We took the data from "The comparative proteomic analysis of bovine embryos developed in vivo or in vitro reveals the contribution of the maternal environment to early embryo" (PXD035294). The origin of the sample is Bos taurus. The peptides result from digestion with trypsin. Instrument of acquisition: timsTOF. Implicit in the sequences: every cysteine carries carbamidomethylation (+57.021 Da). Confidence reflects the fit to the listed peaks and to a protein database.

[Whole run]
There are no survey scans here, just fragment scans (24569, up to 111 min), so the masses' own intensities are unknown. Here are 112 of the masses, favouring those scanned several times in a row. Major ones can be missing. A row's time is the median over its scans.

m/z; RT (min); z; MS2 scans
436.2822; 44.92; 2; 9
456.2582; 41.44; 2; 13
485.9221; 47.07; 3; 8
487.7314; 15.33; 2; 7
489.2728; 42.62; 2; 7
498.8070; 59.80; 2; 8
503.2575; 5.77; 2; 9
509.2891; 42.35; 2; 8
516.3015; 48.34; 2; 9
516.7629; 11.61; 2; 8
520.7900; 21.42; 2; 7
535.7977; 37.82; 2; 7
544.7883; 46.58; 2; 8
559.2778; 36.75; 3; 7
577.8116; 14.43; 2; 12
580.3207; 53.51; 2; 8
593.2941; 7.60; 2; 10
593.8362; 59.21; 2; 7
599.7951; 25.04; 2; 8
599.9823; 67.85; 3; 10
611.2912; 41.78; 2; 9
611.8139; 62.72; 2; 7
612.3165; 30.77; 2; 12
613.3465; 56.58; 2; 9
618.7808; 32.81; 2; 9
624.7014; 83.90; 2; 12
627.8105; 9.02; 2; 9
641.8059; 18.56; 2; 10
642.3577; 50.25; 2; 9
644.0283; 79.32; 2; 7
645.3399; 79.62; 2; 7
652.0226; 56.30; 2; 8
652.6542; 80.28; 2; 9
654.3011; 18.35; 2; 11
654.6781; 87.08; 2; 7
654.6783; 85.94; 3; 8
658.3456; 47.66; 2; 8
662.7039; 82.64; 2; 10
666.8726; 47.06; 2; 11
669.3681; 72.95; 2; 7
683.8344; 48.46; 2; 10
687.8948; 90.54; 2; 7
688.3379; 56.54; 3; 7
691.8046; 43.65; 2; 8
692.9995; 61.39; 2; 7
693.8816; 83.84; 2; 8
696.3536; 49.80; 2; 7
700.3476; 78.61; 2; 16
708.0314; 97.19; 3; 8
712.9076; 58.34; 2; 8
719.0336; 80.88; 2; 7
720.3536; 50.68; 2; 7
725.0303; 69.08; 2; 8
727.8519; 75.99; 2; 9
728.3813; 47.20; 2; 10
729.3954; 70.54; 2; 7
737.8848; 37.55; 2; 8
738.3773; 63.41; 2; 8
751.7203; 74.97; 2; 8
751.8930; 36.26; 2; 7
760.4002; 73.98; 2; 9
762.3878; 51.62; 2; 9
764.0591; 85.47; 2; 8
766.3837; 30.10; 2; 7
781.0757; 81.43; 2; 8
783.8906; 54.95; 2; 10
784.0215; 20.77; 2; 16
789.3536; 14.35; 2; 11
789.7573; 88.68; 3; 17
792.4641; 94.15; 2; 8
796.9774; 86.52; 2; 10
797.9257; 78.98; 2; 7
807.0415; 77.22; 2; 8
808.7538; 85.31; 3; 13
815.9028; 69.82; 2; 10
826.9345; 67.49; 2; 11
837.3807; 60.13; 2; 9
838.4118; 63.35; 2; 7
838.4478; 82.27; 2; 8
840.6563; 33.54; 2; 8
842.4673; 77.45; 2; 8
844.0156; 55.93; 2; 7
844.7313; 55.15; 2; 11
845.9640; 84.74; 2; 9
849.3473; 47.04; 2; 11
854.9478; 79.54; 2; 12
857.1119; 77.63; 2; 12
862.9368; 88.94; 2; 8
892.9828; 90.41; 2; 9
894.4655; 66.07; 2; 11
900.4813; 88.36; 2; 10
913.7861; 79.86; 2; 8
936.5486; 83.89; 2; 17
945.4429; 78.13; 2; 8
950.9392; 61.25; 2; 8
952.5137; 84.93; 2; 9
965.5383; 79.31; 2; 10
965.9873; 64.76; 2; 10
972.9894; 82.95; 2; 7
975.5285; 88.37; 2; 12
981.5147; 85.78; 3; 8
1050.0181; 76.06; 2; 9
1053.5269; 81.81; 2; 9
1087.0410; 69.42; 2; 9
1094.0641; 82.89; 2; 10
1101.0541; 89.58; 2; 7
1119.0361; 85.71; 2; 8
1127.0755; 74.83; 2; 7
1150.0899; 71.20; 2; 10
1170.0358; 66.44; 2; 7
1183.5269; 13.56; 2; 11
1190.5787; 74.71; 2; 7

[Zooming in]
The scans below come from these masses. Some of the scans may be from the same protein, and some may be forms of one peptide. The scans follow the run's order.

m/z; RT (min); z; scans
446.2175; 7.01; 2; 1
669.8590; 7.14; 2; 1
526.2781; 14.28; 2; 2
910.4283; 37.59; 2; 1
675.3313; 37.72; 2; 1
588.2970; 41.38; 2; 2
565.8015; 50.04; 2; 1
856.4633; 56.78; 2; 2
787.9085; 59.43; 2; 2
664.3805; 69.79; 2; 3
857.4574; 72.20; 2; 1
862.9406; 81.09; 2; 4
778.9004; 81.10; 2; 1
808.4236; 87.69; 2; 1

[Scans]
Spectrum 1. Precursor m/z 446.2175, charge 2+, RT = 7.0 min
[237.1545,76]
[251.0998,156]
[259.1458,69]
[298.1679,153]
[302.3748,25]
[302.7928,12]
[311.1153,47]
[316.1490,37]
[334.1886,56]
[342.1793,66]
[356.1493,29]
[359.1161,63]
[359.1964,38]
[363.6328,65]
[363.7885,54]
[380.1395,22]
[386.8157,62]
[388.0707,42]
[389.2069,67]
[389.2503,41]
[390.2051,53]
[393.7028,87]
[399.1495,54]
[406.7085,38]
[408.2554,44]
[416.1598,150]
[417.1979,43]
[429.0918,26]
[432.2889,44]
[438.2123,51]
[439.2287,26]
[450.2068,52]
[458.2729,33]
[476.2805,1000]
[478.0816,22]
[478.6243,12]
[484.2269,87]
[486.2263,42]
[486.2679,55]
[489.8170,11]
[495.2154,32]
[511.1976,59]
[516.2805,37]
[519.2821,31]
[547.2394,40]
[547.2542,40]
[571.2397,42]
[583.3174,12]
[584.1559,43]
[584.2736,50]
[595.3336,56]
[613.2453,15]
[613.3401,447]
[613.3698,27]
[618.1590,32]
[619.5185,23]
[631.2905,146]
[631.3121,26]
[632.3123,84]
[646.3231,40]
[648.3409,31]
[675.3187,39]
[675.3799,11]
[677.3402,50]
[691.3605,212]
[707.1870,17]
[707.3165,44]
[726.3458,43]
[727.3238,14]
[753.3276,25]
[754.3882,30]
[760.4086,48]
Assigned peaks: none
What it could be: no confident match

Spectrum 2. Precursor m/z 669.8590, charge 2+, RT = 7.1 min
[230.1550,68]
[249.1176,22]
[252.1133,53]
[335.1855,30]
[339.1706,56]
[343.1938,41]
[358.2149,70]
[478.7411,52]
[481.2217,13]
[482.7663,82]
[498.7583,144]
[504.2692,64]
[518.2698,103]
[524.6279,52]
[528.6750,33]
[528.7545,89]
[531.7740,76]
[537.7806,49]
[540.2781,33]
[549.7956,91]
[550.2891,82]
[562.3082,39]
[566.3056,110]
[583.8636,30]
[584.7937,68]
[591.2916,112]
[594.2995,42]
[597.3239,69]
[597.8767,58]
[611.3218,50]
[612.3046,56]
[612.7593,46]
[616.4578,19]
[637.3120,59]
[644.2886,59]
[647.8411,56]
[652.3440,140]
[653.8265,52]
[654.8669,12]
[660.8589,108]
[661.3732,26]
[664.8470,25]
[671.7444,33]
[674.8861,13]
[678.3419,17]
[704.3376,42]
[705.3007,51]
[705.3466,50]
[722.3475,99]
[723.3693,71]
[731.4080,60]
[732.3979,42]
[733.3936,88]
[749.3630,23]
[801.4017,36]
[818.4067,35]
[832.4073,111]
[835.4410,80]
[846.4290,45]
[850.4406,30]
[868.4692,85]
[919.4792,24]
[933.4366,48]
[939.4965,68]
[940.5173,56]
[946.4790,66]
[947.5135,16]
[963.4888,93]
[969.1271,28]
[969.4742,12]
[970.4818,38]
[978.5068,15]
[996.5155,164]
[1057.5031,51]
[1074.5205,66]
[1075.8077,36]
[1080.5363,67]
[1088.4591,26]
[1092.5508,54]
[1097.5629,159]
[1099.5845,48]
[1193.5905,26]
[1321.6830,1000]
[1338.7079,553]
Assigned peaks: y4 at 504.2692; y6 at 731.4080; y7 at 868.4692; y8 at 939.4965; y9 at 996.5155; y9²⁺ at 498.7583; y10 at 1097.5629; b3 at 343.1938; b7 at 722.3475; b8 at 835.4410; b9 at 963.4888; y3-H2O at 358.2149; y7-H2O at 850.4406; y9-H2O at 978.5068; y10-NH3 at 1080.5363; y10-H2O²⁺ at 540.2781; y11-NH3²⁺ at 597.3239; b6-NH3 at 591.2916; b7-H2O at 704.3376; b8-NH3 at 818.4067; b9-NH3 at 946.4790; b10-NH3 at 1074.5205; b10-NH3²⁺ at 537.7806; parent-H2O²⁺ at 660.8589; parent at 1338.7079
What it could be: {"QITGAHNLQQTK": "very high"}
Source protein: Integrin beta (ITGB4, E1B864)

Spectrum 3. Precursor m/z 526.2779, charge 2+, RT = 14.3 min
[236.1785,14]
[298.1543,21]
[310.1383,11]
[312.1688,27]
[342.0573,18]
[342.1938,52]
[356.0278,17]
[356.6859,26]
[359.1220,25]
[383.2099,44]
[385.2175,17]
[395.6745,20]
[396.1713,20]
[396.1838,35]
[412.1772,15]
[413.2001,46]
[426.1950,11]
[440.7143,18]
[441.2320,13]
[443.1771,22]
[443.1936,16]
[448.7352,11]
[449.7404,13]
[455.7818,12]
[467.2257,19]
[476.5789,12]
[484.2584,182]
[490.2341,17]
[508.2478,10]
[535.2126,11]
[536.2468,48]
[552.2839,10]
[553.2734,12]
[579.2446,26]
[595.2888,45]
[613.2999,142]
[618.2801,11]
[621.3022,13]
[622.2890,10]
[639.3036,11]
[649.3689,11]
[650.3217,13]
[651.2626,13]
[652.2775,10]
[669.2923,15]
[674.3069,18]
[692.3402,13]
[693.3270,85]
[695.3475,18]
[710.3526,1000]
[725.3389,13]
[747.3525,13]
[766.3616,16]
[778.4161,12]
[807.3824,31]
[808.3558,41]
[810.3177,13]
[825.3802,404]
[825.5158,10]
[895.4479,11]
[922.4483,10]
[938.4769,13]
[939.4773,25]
Assigned peaks: y3 at 383.2099; y4 at 484.2584; y5 at 613.2999; y6 at 710.3526; y7 at 825.3802; y4-NH3 at 467.2257; y5-H2O at 595.2888; y6-H2O at 692.3402; y6-NH3 at 693.3270; y7-NH3 at 808.3558; internal-DPET at 443.1771
What it could be: {"LLDPETAHR": "very high"}
Source protein: Dihydroorotate dehydrogenase (quinone), mitochondrial (DHODH, Q5E9W3)

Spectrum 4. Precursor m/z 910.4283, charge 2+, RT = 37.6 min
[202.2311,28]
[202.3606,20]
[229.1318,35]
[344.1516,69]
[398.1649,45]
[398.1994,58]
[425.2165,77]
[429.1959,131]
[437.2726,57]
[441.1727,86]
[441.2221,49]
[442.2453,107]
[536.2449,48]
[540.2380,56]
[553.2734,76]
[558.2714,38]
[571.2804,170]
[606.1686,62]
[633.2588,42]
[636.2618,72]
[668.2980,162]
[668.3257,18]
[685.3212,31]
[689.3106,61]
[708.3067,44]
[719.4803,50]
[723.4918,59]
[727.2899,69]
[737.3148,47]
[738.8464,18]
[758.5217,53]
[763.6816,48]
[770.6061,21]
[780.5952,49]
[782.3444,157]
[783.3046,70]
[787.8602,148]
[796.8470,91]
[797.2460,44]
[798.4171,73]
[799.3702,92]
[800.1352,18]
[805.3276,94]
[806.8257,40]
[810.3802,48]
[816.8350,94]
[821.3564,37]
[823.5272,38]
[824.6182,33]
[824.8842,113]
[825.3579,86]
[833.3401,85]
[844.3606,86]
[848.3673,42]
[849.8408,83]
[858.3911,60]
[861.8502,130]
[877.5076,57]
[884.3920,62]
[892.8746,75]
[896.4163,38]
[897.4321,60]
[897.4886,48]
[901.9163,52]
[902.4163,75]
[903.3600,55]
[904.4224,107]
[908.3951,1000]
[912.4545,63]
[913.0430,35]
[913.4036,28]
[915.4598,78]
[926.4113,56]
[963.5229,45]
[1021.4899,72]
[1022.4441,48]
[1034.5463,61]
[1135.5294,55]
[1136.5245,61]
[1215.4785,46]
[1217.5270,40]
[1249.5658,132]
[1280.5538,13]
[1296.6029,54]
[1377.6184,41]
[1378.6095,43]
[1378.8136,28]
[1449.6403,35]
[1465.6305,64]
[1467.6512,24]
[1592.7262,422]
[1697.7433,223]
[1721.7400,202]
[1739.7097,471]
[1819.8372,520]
Assigned peaks: y6 at 821.3564; y7 at 908.3951; y8 at 1021.4899; y9 at 1135.5294; y10 at 1249.5658; y11 at 1377.6184; y11²⁺ at 689.3106; y13 at 1592.7262; b5 at 571.2804; b6 at 685.3212; b7 at 799.3702; b8 at 912.4545; y13-H2O²⁺ at 787.8602; b4-H2O at 425.2165; b5-H2O at 553.2734; b6-NH3 at 668.2980; b7-NH3 at 782.3444; b11-H2O at 1296.6029; parent-NH3²⁺ at 901.9163; parent at 1819.8372; parent-NH3²⁺ 13C at 902.4163; y9 13C at 1136.5245
What it could be: {"NIQSQNNISWEEETK": "very high"}
Source protein: Discs, large (Drosophila) homolog-associated protein 5 (DLGAP5, Q08DQ9)

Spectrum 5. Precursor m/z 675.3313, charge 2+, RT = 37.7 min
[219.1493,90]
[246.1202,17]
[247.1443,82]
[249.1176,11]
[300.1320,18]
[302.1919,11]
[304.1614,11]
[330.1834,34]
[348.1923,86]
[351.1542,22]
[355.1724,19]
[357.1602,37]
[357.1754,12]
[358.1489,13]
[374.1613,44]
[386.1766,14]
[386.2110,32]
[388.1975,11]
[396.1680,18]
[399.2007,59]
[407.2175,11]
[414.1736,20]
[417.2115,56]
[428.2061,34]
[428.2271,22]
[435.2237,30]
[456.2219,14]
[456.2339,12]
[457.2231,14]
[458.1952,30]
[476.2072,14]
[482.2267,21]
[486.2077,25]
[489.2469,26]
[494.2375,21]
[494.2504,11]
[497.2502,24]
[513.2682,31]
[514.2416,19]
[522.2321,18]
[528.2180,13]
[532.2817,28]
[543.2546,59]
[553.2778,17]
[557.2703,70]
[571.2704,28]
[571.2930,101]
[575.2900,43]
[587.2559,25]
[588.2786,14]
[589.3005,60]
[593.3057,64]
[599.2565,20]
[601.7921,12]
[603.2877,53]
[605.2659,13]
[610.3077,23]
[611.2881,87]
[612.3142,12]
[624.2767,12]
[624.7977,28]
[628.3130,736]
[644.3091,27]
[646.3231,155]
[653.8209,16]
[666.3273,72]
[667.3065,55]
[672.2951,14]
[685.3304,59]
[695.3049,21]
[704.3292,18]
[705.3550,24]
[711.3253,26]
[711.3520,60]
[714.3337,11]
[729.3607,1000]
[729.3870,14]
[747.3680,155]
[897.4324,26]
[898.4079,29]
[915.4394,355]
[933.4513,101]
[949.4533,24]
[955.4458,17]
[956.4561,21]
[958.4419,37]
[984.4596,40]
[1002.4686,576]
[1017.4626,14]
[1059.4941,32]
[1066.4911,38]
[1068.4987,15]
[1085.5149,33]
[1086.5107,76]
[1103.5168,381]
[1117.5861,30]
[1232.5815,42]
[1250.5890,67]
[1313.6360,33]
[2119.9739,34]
Assigned peaks: none
What it could be: no confident match

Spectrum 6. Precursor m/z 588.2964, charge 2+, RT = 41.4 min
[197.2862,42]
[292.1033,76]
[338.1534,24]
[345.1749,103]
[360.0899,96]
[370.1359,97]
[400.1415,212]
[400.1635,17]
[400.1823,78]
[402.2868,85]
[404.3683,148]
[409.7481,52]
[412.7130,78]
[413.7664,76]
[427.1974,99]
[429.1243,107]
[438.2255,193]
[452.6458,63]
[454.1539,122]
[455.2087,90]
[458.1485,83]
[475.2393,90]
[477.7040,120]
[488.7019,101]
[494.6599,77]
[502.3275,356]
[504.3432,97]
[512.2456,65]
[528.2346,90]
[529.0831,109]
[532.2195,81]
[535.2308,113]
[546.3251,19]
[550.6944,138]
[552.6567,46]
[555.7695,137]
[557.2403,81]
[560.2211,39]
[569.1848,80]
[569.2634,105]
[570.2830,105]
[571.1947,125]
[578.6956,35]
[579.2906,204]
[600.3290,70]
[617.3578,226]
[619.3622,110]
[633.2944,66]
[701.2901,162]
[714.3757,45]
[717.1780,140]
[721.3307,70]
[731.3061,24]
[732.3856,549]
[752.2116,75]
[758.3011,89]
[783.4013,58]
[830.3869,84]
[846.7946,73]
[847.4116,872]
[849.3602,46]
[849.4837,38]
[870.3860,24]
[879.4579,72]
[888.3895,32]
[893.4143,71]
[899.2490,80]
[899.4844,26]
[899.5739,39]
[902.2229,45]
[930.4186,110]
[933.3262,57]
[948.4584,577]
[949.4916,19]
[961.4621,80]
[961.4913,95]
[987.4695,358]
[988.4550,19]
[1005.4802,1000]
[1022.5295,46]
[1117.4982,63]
Assigned peaks: y4 at 502.3275; y5 at 617.3578; y6 at 732.3856; y7 at 847.4116; y8 at 948.4584; y9 at 1005.4802; b9 at 888.3895; y5-NH3 at 600.3290; y6-H2O at 714.3757; y7-NH3 at 830.3869; y9-H2O at 987.4695; y9-NH3 at 988.4550; b9-H2O at 870.3860; parent-H2O²⁺ at 579.2906
What it could be: {"GLGTDDDTLIR": "very high"}
Source protein: Annexin A4 (ANXA4, P13214)

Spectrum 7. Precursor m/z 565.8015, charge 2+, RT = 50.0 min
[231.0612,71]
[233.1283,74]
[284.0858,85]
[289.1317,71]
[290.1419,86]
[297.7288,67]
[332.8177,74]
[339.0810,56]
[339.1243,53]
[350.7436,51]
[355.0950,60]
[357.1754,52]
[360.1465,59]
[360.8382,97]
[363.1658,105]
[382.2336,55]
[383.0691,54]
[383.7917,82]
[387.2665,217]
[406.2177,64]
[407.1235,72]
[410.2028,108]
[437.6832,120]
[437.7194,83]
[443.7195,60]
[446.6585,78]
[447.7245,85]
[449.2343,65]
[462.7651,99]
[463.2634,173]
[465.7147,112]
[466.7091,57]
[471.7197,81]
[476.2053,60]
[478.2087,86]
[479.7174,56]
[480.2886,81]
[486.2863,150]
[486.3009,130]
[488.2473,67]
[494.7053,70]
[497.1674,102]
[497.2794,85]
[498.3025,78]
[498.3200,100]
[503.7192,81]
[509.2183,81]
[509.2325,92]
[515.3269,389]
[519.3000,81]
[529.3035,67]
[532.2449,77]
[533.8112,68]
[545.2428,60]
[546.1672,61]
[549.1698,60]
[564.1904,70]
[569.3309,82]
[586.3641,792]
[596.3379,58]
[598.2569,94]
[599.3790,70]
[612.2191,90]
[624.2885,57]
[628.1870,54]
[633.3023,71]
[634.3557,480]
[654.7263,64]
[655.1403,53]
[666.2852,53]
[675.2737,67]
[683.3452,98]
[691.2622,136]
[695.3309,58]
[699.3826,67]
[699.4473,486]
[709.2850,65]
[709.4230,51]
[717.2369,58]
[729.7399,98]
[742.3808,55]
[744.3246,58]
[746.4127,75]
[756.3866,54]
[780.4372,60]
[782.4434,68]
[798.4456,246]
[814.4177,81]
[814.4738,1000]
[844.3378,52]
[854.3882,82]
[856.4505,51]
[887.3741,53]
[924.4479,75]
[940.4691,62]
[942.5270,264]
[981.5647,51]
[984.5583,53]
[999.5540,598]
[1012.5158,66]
Assigned peaks: y3 at 387.2665; y4 at 515.3269; y5 at 586.3641; y6 at 699.4473; y7 at 814.4738; y8 at 942.5270; y9 at 999.5540; b7 at 744.3246; y4-NH3 at 498.3025; y8-H2O²⁺ at 462.7651; b6-H2O at 598.2569; a3 at 289.1317; internal-QDL at 357.1754
What it could be: {"MGQDLAQVLR": "very high"}
Source protein: Integrin beta (ITGB4, E1B864)

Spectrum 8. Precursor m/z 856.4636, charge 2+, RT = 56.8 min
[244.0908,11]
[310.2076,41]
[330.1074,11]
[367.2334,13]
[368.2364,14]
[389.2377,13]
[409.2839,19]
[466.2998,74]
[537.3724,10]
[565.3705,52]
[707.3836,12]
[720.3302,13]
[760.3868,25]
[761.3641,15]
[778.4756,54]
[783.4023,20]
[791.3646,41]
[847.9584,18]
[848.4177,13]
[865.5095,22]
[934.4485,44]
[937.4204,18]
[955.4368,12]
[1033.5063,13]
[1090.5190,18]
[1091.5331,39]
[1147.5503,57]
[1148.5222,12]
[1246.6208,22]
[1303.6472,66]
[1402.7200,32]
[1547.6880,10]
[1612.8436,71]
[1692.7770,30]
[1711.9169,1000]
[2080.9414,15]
Assigned peaks: y3 at 389.2377; y7 at 760.3868; y9 at 934.4485; y10 at 1033.5063; y11 at 1090.5190; y12 at 1147.5503; y13 at 1246.6208; y14 at 1303.6472; y15 at 1402.7200; y17 at 1612.8436; b3 at 310.2076; b4 at 409.2839; b5 at 466.2998; b6 at 565.3705; b9 at 778.4756; b10 at 865.5095; a6 at 537.3724; parent-NH3²⁺ at 847.9584; parent at 1711.9169; internal-PIVG at 367.2334
What it could be: {"VPIVGVGGVSSGQDALEK": "very high"}
Source protein: Dihydroorotate dehydrogenase (quinone), mitochondrial (DHODH, Q5E9W3)

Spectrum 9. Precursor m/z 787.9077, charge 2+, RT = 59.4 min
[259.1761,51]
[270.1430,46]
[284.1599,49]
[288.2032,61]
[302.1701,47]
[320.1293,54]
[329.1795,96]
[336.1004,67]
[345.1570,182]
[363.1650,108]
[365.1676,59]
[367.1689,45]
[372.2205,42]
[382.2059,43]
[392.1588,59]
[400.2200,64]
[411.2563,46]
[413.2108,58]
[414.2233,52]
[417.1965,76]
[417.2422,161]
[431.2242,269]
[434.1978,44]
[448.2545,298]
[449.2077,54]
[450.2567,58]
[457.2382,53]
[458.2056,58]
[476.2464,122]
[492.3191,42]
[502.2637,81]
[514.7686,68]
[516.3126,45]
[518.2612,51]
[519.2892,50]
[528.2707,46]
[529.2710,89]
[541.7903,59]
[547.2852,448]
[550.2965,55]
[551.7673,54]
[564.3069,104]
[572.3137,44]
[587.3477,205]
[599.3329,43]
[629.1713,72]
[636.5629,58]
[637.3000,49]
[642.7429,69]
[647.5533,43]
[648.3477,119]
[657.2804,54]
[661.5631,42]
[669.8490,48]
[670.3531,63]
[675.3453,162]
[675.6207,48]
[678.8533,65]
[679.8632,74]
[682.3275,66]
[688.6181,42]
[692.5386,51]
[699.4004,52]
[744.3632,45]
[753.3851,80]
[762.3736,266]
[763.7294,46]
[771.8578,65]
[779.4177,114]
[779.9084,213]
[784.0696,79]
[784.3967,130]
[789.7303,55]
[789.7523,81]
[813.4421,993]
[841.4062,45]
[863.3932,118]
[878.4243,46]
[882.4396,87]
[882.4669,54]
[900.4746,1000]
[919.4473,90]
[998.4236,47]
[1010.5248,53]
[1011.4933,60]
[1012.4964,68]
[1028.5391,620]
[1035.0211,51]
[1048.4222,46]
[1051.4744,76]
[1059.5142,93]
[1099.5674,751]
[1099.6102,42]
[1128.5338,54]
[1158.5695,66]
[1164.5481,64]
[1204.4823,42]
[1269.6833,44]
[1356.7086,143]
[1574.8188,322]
Assigned peaks: y2 at 288.2032; y3 at 417.2422; y4 at 516.3126; y5 at 587.3477; y7 at 813.4421; y8 at 900.4746; y9 at 1028.5391; y9²⁺ at 514.7686; y10 at 1099.5674; y10²⁺ at 550.2965; y12 at 1269.6833; y13 at 1356.7086; y13²⁺ at 678.8533; b4 at 363.1650; b5 at 476.2464; b6 at 547.2852; b7 at 675.3453; b8 at 762.3736; b11 at 1059.5142; b12 at 1158.5695; y3-NH3 at 400.2200; y8-H2O at 882.4669; y9-H2O at 1010.5248; y9-NH3 at 1011.4933; y13-H2O²⁺ at 669.8490; y13-NH3²⁺ at 670.3531; b4-H2O at 345.1570; b6-H2O at 529.2710; b8-H2O at 744.3632; b9-H2O at 841.4062; a5 at 448.2545; a6 at 519.2892; parent at 1574.8188; internal-SGLA at 329.1795; y9-NH3 13C at 1012.4964
What it could be: {"AFSGLAQSPEAVELR": "very high"}
Source protein: Thrombospondin-4 (THBS4, Q3SWW8)

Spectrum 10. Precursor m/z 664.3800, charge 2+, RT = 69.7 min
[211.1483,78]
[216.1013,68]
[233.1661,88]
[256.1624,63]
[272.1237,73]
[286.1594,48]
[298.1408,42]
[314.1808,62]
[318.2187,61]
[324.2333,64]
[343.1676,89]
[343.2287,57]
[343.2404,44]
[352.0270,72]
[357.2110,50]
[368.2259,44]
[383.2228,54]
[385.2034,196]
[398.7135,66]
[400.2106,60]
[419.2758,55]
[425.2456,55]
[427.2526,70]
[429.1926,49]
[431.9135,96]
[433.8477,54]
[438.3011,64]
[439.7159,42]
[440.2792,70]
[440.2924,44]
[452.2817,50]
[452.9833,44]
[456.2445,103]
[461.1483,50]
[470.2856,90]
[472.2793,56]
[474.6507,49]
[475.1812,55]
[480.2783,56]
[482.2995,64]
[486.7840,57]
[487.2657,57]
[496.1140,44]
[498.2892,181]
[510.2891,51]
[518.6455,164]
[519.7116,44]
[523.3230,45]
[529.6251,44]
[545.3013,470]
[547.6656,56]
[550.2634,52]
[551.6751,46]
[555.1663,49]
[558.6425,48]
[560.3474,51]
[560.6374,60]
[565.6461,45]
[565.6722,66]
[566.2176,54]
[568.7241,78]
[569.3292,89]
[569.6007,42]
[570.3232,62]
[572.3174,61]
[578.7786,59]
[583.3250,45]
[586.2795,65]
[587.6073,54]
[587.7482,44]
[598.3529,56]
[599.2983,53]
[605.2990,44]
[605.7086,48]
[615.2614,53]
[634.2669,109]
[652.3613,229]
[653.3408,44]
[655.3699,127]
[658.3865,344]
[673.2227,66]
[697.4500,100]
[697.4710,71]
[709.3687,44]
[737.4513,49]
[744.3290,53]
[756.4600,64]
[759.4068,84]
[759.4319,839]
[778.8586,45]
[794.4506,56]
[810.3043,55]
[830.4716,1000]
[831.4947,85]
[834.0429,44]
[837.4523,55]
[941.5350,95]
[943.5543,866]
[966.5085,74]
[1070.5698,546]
Assigned peaks: y5 at 545.3013; y6 at 658.3865; y7 at 759.4319; y8 at 830.4716; y9 at 943.5543; y9²⁺ at 472.2793; y11²⁺ at 572.3174; b3 at 256.1624; b4 at 385.2034; b5 at 498.2892; b6 at 569.3292; y3-NH3 at 400.2106; b5-H2O at 480.2783; b7-H2O at 652.3613; a4 at 357.2110; parent-H2O²⁺ at 655.3699; internal-AAE at 272.1237
What it could be: {"LAAELATLGALER": "very high"}
Source protein: Family with sequence similarity 98 member C (FAM98C, G3N060)

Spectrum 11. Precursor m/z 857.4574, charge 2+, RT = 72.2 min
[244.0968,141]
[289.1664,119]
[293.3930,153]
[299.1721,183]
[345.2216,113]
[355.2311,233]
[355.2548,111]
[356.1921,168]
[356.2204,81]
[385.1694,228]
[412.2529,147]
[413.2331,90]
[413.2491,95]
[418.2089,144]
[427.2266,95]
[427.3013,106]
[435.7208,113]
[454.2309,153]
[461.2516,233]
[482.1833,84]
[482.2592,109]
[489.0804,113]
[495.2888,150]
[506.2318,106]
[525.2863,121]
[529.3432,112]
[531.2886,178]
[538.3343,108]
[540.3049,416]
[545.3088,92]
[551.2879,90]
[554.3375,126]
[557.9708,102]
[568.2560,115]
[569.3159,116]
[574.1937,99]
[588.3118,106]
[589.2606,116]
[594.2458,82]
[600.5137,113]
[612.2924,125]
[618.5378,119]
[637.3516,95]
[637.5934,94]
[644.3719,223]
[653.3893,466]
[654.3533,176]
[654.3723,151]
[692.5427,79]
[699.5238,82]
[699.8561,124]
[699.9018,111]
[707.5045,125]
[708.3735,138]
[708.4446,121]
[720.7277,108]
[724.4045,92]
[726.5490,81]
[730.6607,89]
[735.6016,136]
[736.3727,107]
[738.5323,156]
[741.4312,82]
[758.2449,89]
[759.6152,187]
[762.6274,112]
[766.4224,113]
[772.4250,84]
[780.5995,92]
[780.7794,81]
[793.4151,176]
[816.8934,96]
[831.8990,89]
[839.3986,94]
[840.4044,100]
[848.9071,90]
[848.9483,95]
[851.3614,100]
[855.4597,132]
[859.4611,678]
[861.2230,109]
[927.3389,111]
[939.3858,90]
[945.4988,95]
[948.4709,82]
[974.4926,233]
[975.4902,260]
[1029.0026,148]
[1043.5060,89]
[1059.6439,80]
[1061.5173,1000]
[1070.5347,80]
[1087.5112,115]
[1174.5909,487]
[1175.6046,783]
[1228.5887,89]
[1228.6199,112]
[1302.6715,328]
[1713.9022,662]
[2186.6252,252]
Assigned peaks: y3 at 345.2216; y5 at 531.2886; y6 at 644.3719; y7 at 772.4250; y8 at 859.4611; y9 at 974.4926; y10 at 1061.5173; y11 at 1174.5909; y12 at 1302.6715; y13²⁺ at 708.3735; b3 at 299.1721; b4 at 412.2529; b5 at 540.3049; b6 at 653.3893; b8 at 855.4597; b10 at 1070.5347; y10-H2O at 1043.5060; y13-NH3²⁺ at 699.8561; parent-NH3²⁺ at 848.9483; parent at 1713.9022; internal-LLQ at 355.2311; y9 13C at 975.4902
What it could be: {"NALLQLSDSQIADVAR": "very high"}
Source protein: U5 small nuclear ribonucleoprotein 200 kDa helicase (SNRNP200, E1BH78)

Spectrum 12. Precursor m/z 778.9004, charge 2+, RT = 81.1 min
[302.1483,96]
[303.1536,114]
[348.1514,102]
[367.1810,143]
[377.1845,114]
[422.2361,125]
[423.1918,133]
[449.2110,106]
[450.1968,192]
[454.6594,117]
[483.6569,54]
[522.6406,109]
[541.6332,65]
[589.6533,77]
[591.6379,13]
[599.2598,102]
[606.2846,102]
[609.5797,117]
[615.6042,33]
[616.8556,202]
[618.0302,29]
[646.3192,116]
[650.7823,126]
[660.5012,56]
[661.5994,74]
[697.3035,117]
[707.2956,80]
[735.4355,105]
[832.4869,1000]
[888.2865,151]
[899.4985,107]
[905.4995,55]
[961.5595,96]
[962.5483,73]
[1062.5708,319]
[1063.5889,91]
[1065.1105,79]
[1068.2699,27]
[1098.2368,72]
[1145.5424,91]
Assigned peaks: y3 at 422.2361; y6 at 735.4355; y7 at 832.4869; y9 at 1062.5708; b3 at 348.1514; b6-H2O at 707.2956
What it could be: {"EFAFTEPLVTFQK": "high"}
Source protein: Centrosomal protein of 55 kDa (CEP55, E1B8M0)

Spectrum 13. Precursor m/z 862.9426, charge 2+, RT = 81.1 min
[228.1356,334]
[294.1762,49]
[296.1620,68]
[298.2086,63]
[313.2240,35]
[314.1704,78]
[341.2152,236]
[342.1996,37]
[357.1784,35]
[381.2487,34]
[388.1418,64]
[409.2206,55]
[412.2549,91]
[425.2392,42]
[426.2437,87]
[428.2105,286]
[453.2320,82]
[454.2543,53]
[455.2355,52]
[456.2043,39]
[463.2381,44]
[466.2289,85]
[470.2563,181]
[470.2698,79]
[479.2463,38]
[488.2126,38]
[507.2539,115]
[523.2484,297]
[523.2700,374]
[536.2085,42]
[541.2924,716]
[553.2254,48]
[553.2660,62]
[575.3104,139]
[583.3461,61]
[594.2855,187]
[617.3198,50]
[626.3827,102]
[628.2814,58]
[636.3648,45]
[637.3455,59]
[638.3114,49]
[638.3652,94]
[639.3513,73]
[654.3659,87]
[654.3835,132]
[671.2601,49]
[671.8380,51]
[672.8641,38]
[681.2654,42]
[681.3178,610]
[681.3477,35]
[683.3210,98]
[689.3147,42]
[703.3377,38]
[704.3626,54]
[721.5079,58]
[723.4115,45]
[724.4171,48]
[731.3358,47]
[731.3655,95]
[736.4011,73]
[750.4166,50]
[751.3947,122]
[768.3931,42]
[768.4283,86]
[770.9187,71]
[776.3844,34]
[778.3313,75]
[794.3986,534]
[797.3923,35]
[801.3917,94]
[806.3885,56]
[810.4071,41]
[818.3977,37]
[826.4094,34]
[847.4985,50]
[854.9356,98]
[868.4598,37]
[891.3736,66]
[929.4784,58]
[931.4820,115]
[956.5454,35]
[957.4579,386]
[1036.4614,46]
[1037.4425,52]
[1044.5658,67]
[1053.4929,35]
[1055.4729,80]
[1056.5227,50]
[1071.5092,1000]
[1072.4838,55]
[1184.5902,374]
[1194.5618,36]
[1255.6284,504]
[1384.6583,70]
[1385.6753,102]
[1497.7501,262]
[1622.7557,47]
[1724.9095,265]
Assigned peaks: y2 at 294.1762; y4 at 466.2289; y5 at 523.2484; y6 at 594.2855; y7 at 681.3178; y8 at 794.3986; y9 at 957.4579; y9²⁺ at 479.2463; y10 at 1071.5092; y11 at 1184.5902; y12 at 1255.6284; y13 at 1384.6583; y14 at 1497.7501; y15²⁺ at 806.3885; b2 at 228.1356; b3 at 341.2152; b4 at 470.2563; b5 at 541.2924; b6 at 654.3835; b7 at 768.4283; b8 at 931.4820; b9 at 1044.5658; y8-H2O at 776.3844; y10-H2O at 1053.4929; y15-H2O²⁺ at 797.3923; b4-NH3 at 453.2320; b6-H2O at 636.3648; b6-NH3 at 637.3455; b7-H2O at 750.4166; b7-NH3 at 751.3947; a3 at 313.2240; a6 at 626.3827; internal-LEA at 314.1704; internal-NLEA at 428.2105
What it could be: {"LNLEAINYLSAGGDFK": "very high"}
Source protein: Galectin-1 (LGALS1, P11116)

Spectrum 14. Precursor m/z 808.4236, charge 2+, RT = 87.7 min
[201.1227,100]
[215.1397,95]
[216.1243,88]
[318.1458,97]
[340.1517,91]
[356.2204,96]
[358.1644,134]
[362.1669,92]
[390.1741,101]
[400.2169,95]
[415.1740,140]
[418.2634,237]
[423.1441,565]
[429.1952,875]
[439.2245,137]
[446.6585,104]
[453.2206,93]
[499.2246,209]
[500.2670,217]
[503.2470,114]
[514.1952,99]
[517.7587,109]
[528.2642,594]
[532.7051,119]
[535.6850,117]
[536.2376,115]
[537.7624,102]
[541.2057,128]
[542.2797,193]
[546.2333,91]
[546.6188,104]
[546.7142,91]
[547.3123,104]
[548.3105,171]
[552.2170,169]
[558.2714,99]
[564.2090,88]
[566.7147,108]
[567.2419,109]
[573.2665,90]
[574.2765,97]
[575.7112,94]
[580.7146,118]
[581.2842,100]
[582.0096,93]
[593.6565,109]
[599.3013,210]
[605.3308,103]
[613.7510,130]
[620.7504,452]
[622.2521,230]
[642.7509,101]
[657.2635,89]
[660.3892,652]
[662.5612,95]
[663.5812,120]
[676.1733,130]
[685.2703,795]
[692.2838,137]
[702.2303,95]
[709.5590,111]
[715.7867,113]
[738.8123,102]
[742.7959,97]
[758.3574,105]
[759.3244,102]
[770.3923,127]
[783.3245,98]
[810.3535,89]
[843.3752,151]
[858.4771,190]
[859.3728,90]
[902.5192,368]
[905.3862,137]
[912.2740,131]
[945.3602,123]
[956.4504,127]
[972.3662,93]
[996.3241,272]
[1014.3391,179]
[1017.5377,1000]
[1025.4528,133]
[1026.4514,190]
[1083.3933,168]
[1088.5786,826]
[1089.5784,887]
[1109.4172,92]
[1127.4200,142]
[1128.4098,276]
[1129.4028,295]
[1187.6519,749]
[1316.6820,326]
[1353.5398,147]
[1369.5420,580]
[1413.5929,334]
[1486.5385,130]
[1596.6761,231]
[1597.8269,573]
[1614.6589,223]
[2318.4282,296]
Assigned peaks: y4 at 418.2634; y5 at 547.3123; y6 at 660.3892; y8 at 902.5192; y9 at 1017.5377; y10 at 1088.5786; y11 at 1187.6519; y12 at 1316.6820; b4 at 429.1952; b5 at 528.2642; b6 at 599.3013; b8 at 843.3752; b9 at 956.4504; y2-NH3 at 201.1227; y9-H2O²⁺ at 500.2670; b6-H2O at 581.2842; y10 13C at 1089.5784
What it could be: {"AEVEVADELLESLAK": "very high"}
Source protein: Golgi to ER traffic protein 4 homolog (GET4, Q0P5I8)

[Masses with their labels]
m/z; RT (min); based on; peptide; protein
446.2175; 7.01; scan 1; no label; -
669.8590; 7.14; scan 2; QITGAHNLQQTK; ITGB4
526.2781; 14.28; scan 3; LLDPETAHR; DHODH
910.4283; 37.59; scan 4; NIQSQNNISWEEETK; DLGAP5
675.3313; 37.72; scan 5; no label; -
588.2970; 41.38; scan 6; GLGTDDDTLIR; ANXA4
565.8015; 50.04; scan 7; MGQDLAQVLR; ITGB4
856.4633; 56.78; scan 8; VPIVGVGGVSSGQDALEK; DHODH
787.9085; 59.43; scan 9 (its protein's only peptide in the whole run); AFSGLAQSPEAVELR; THBS4 (rests on one peptide)
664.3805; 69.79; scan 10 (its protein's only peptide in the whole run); LAAELATLGALER; FAM98C (rests on one peptide)
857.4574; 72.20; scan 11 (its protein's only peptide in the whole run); NALLQLSDSQIADVAR; SNRNP200 (rests on one peptide)
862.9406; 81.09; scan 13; LNLEAINYLSAGGDFK; LGALS1
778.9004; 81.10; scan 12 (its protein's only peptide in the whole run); EFAFTEPLVTFQK; CEP55 (rests on one peptide)
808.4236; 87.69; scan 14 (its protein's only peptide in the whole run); AEVEVADELLESLAK; GET4 (rests on one peptide)

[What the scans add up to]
- Scans 2 and 7: 2 peptides of Integrin beta (ITGB4, E1B864). These scans cover residues 152-161 and 858-869 of its 1814 residues.
- Scans 3 and 8: 2 peptides of Dihydroorotate dehydrogenase (quinone), mitochondrial (DHODH, Q5E9W3). These scans cover residues 48-56 and 327-344 of its 395 residues.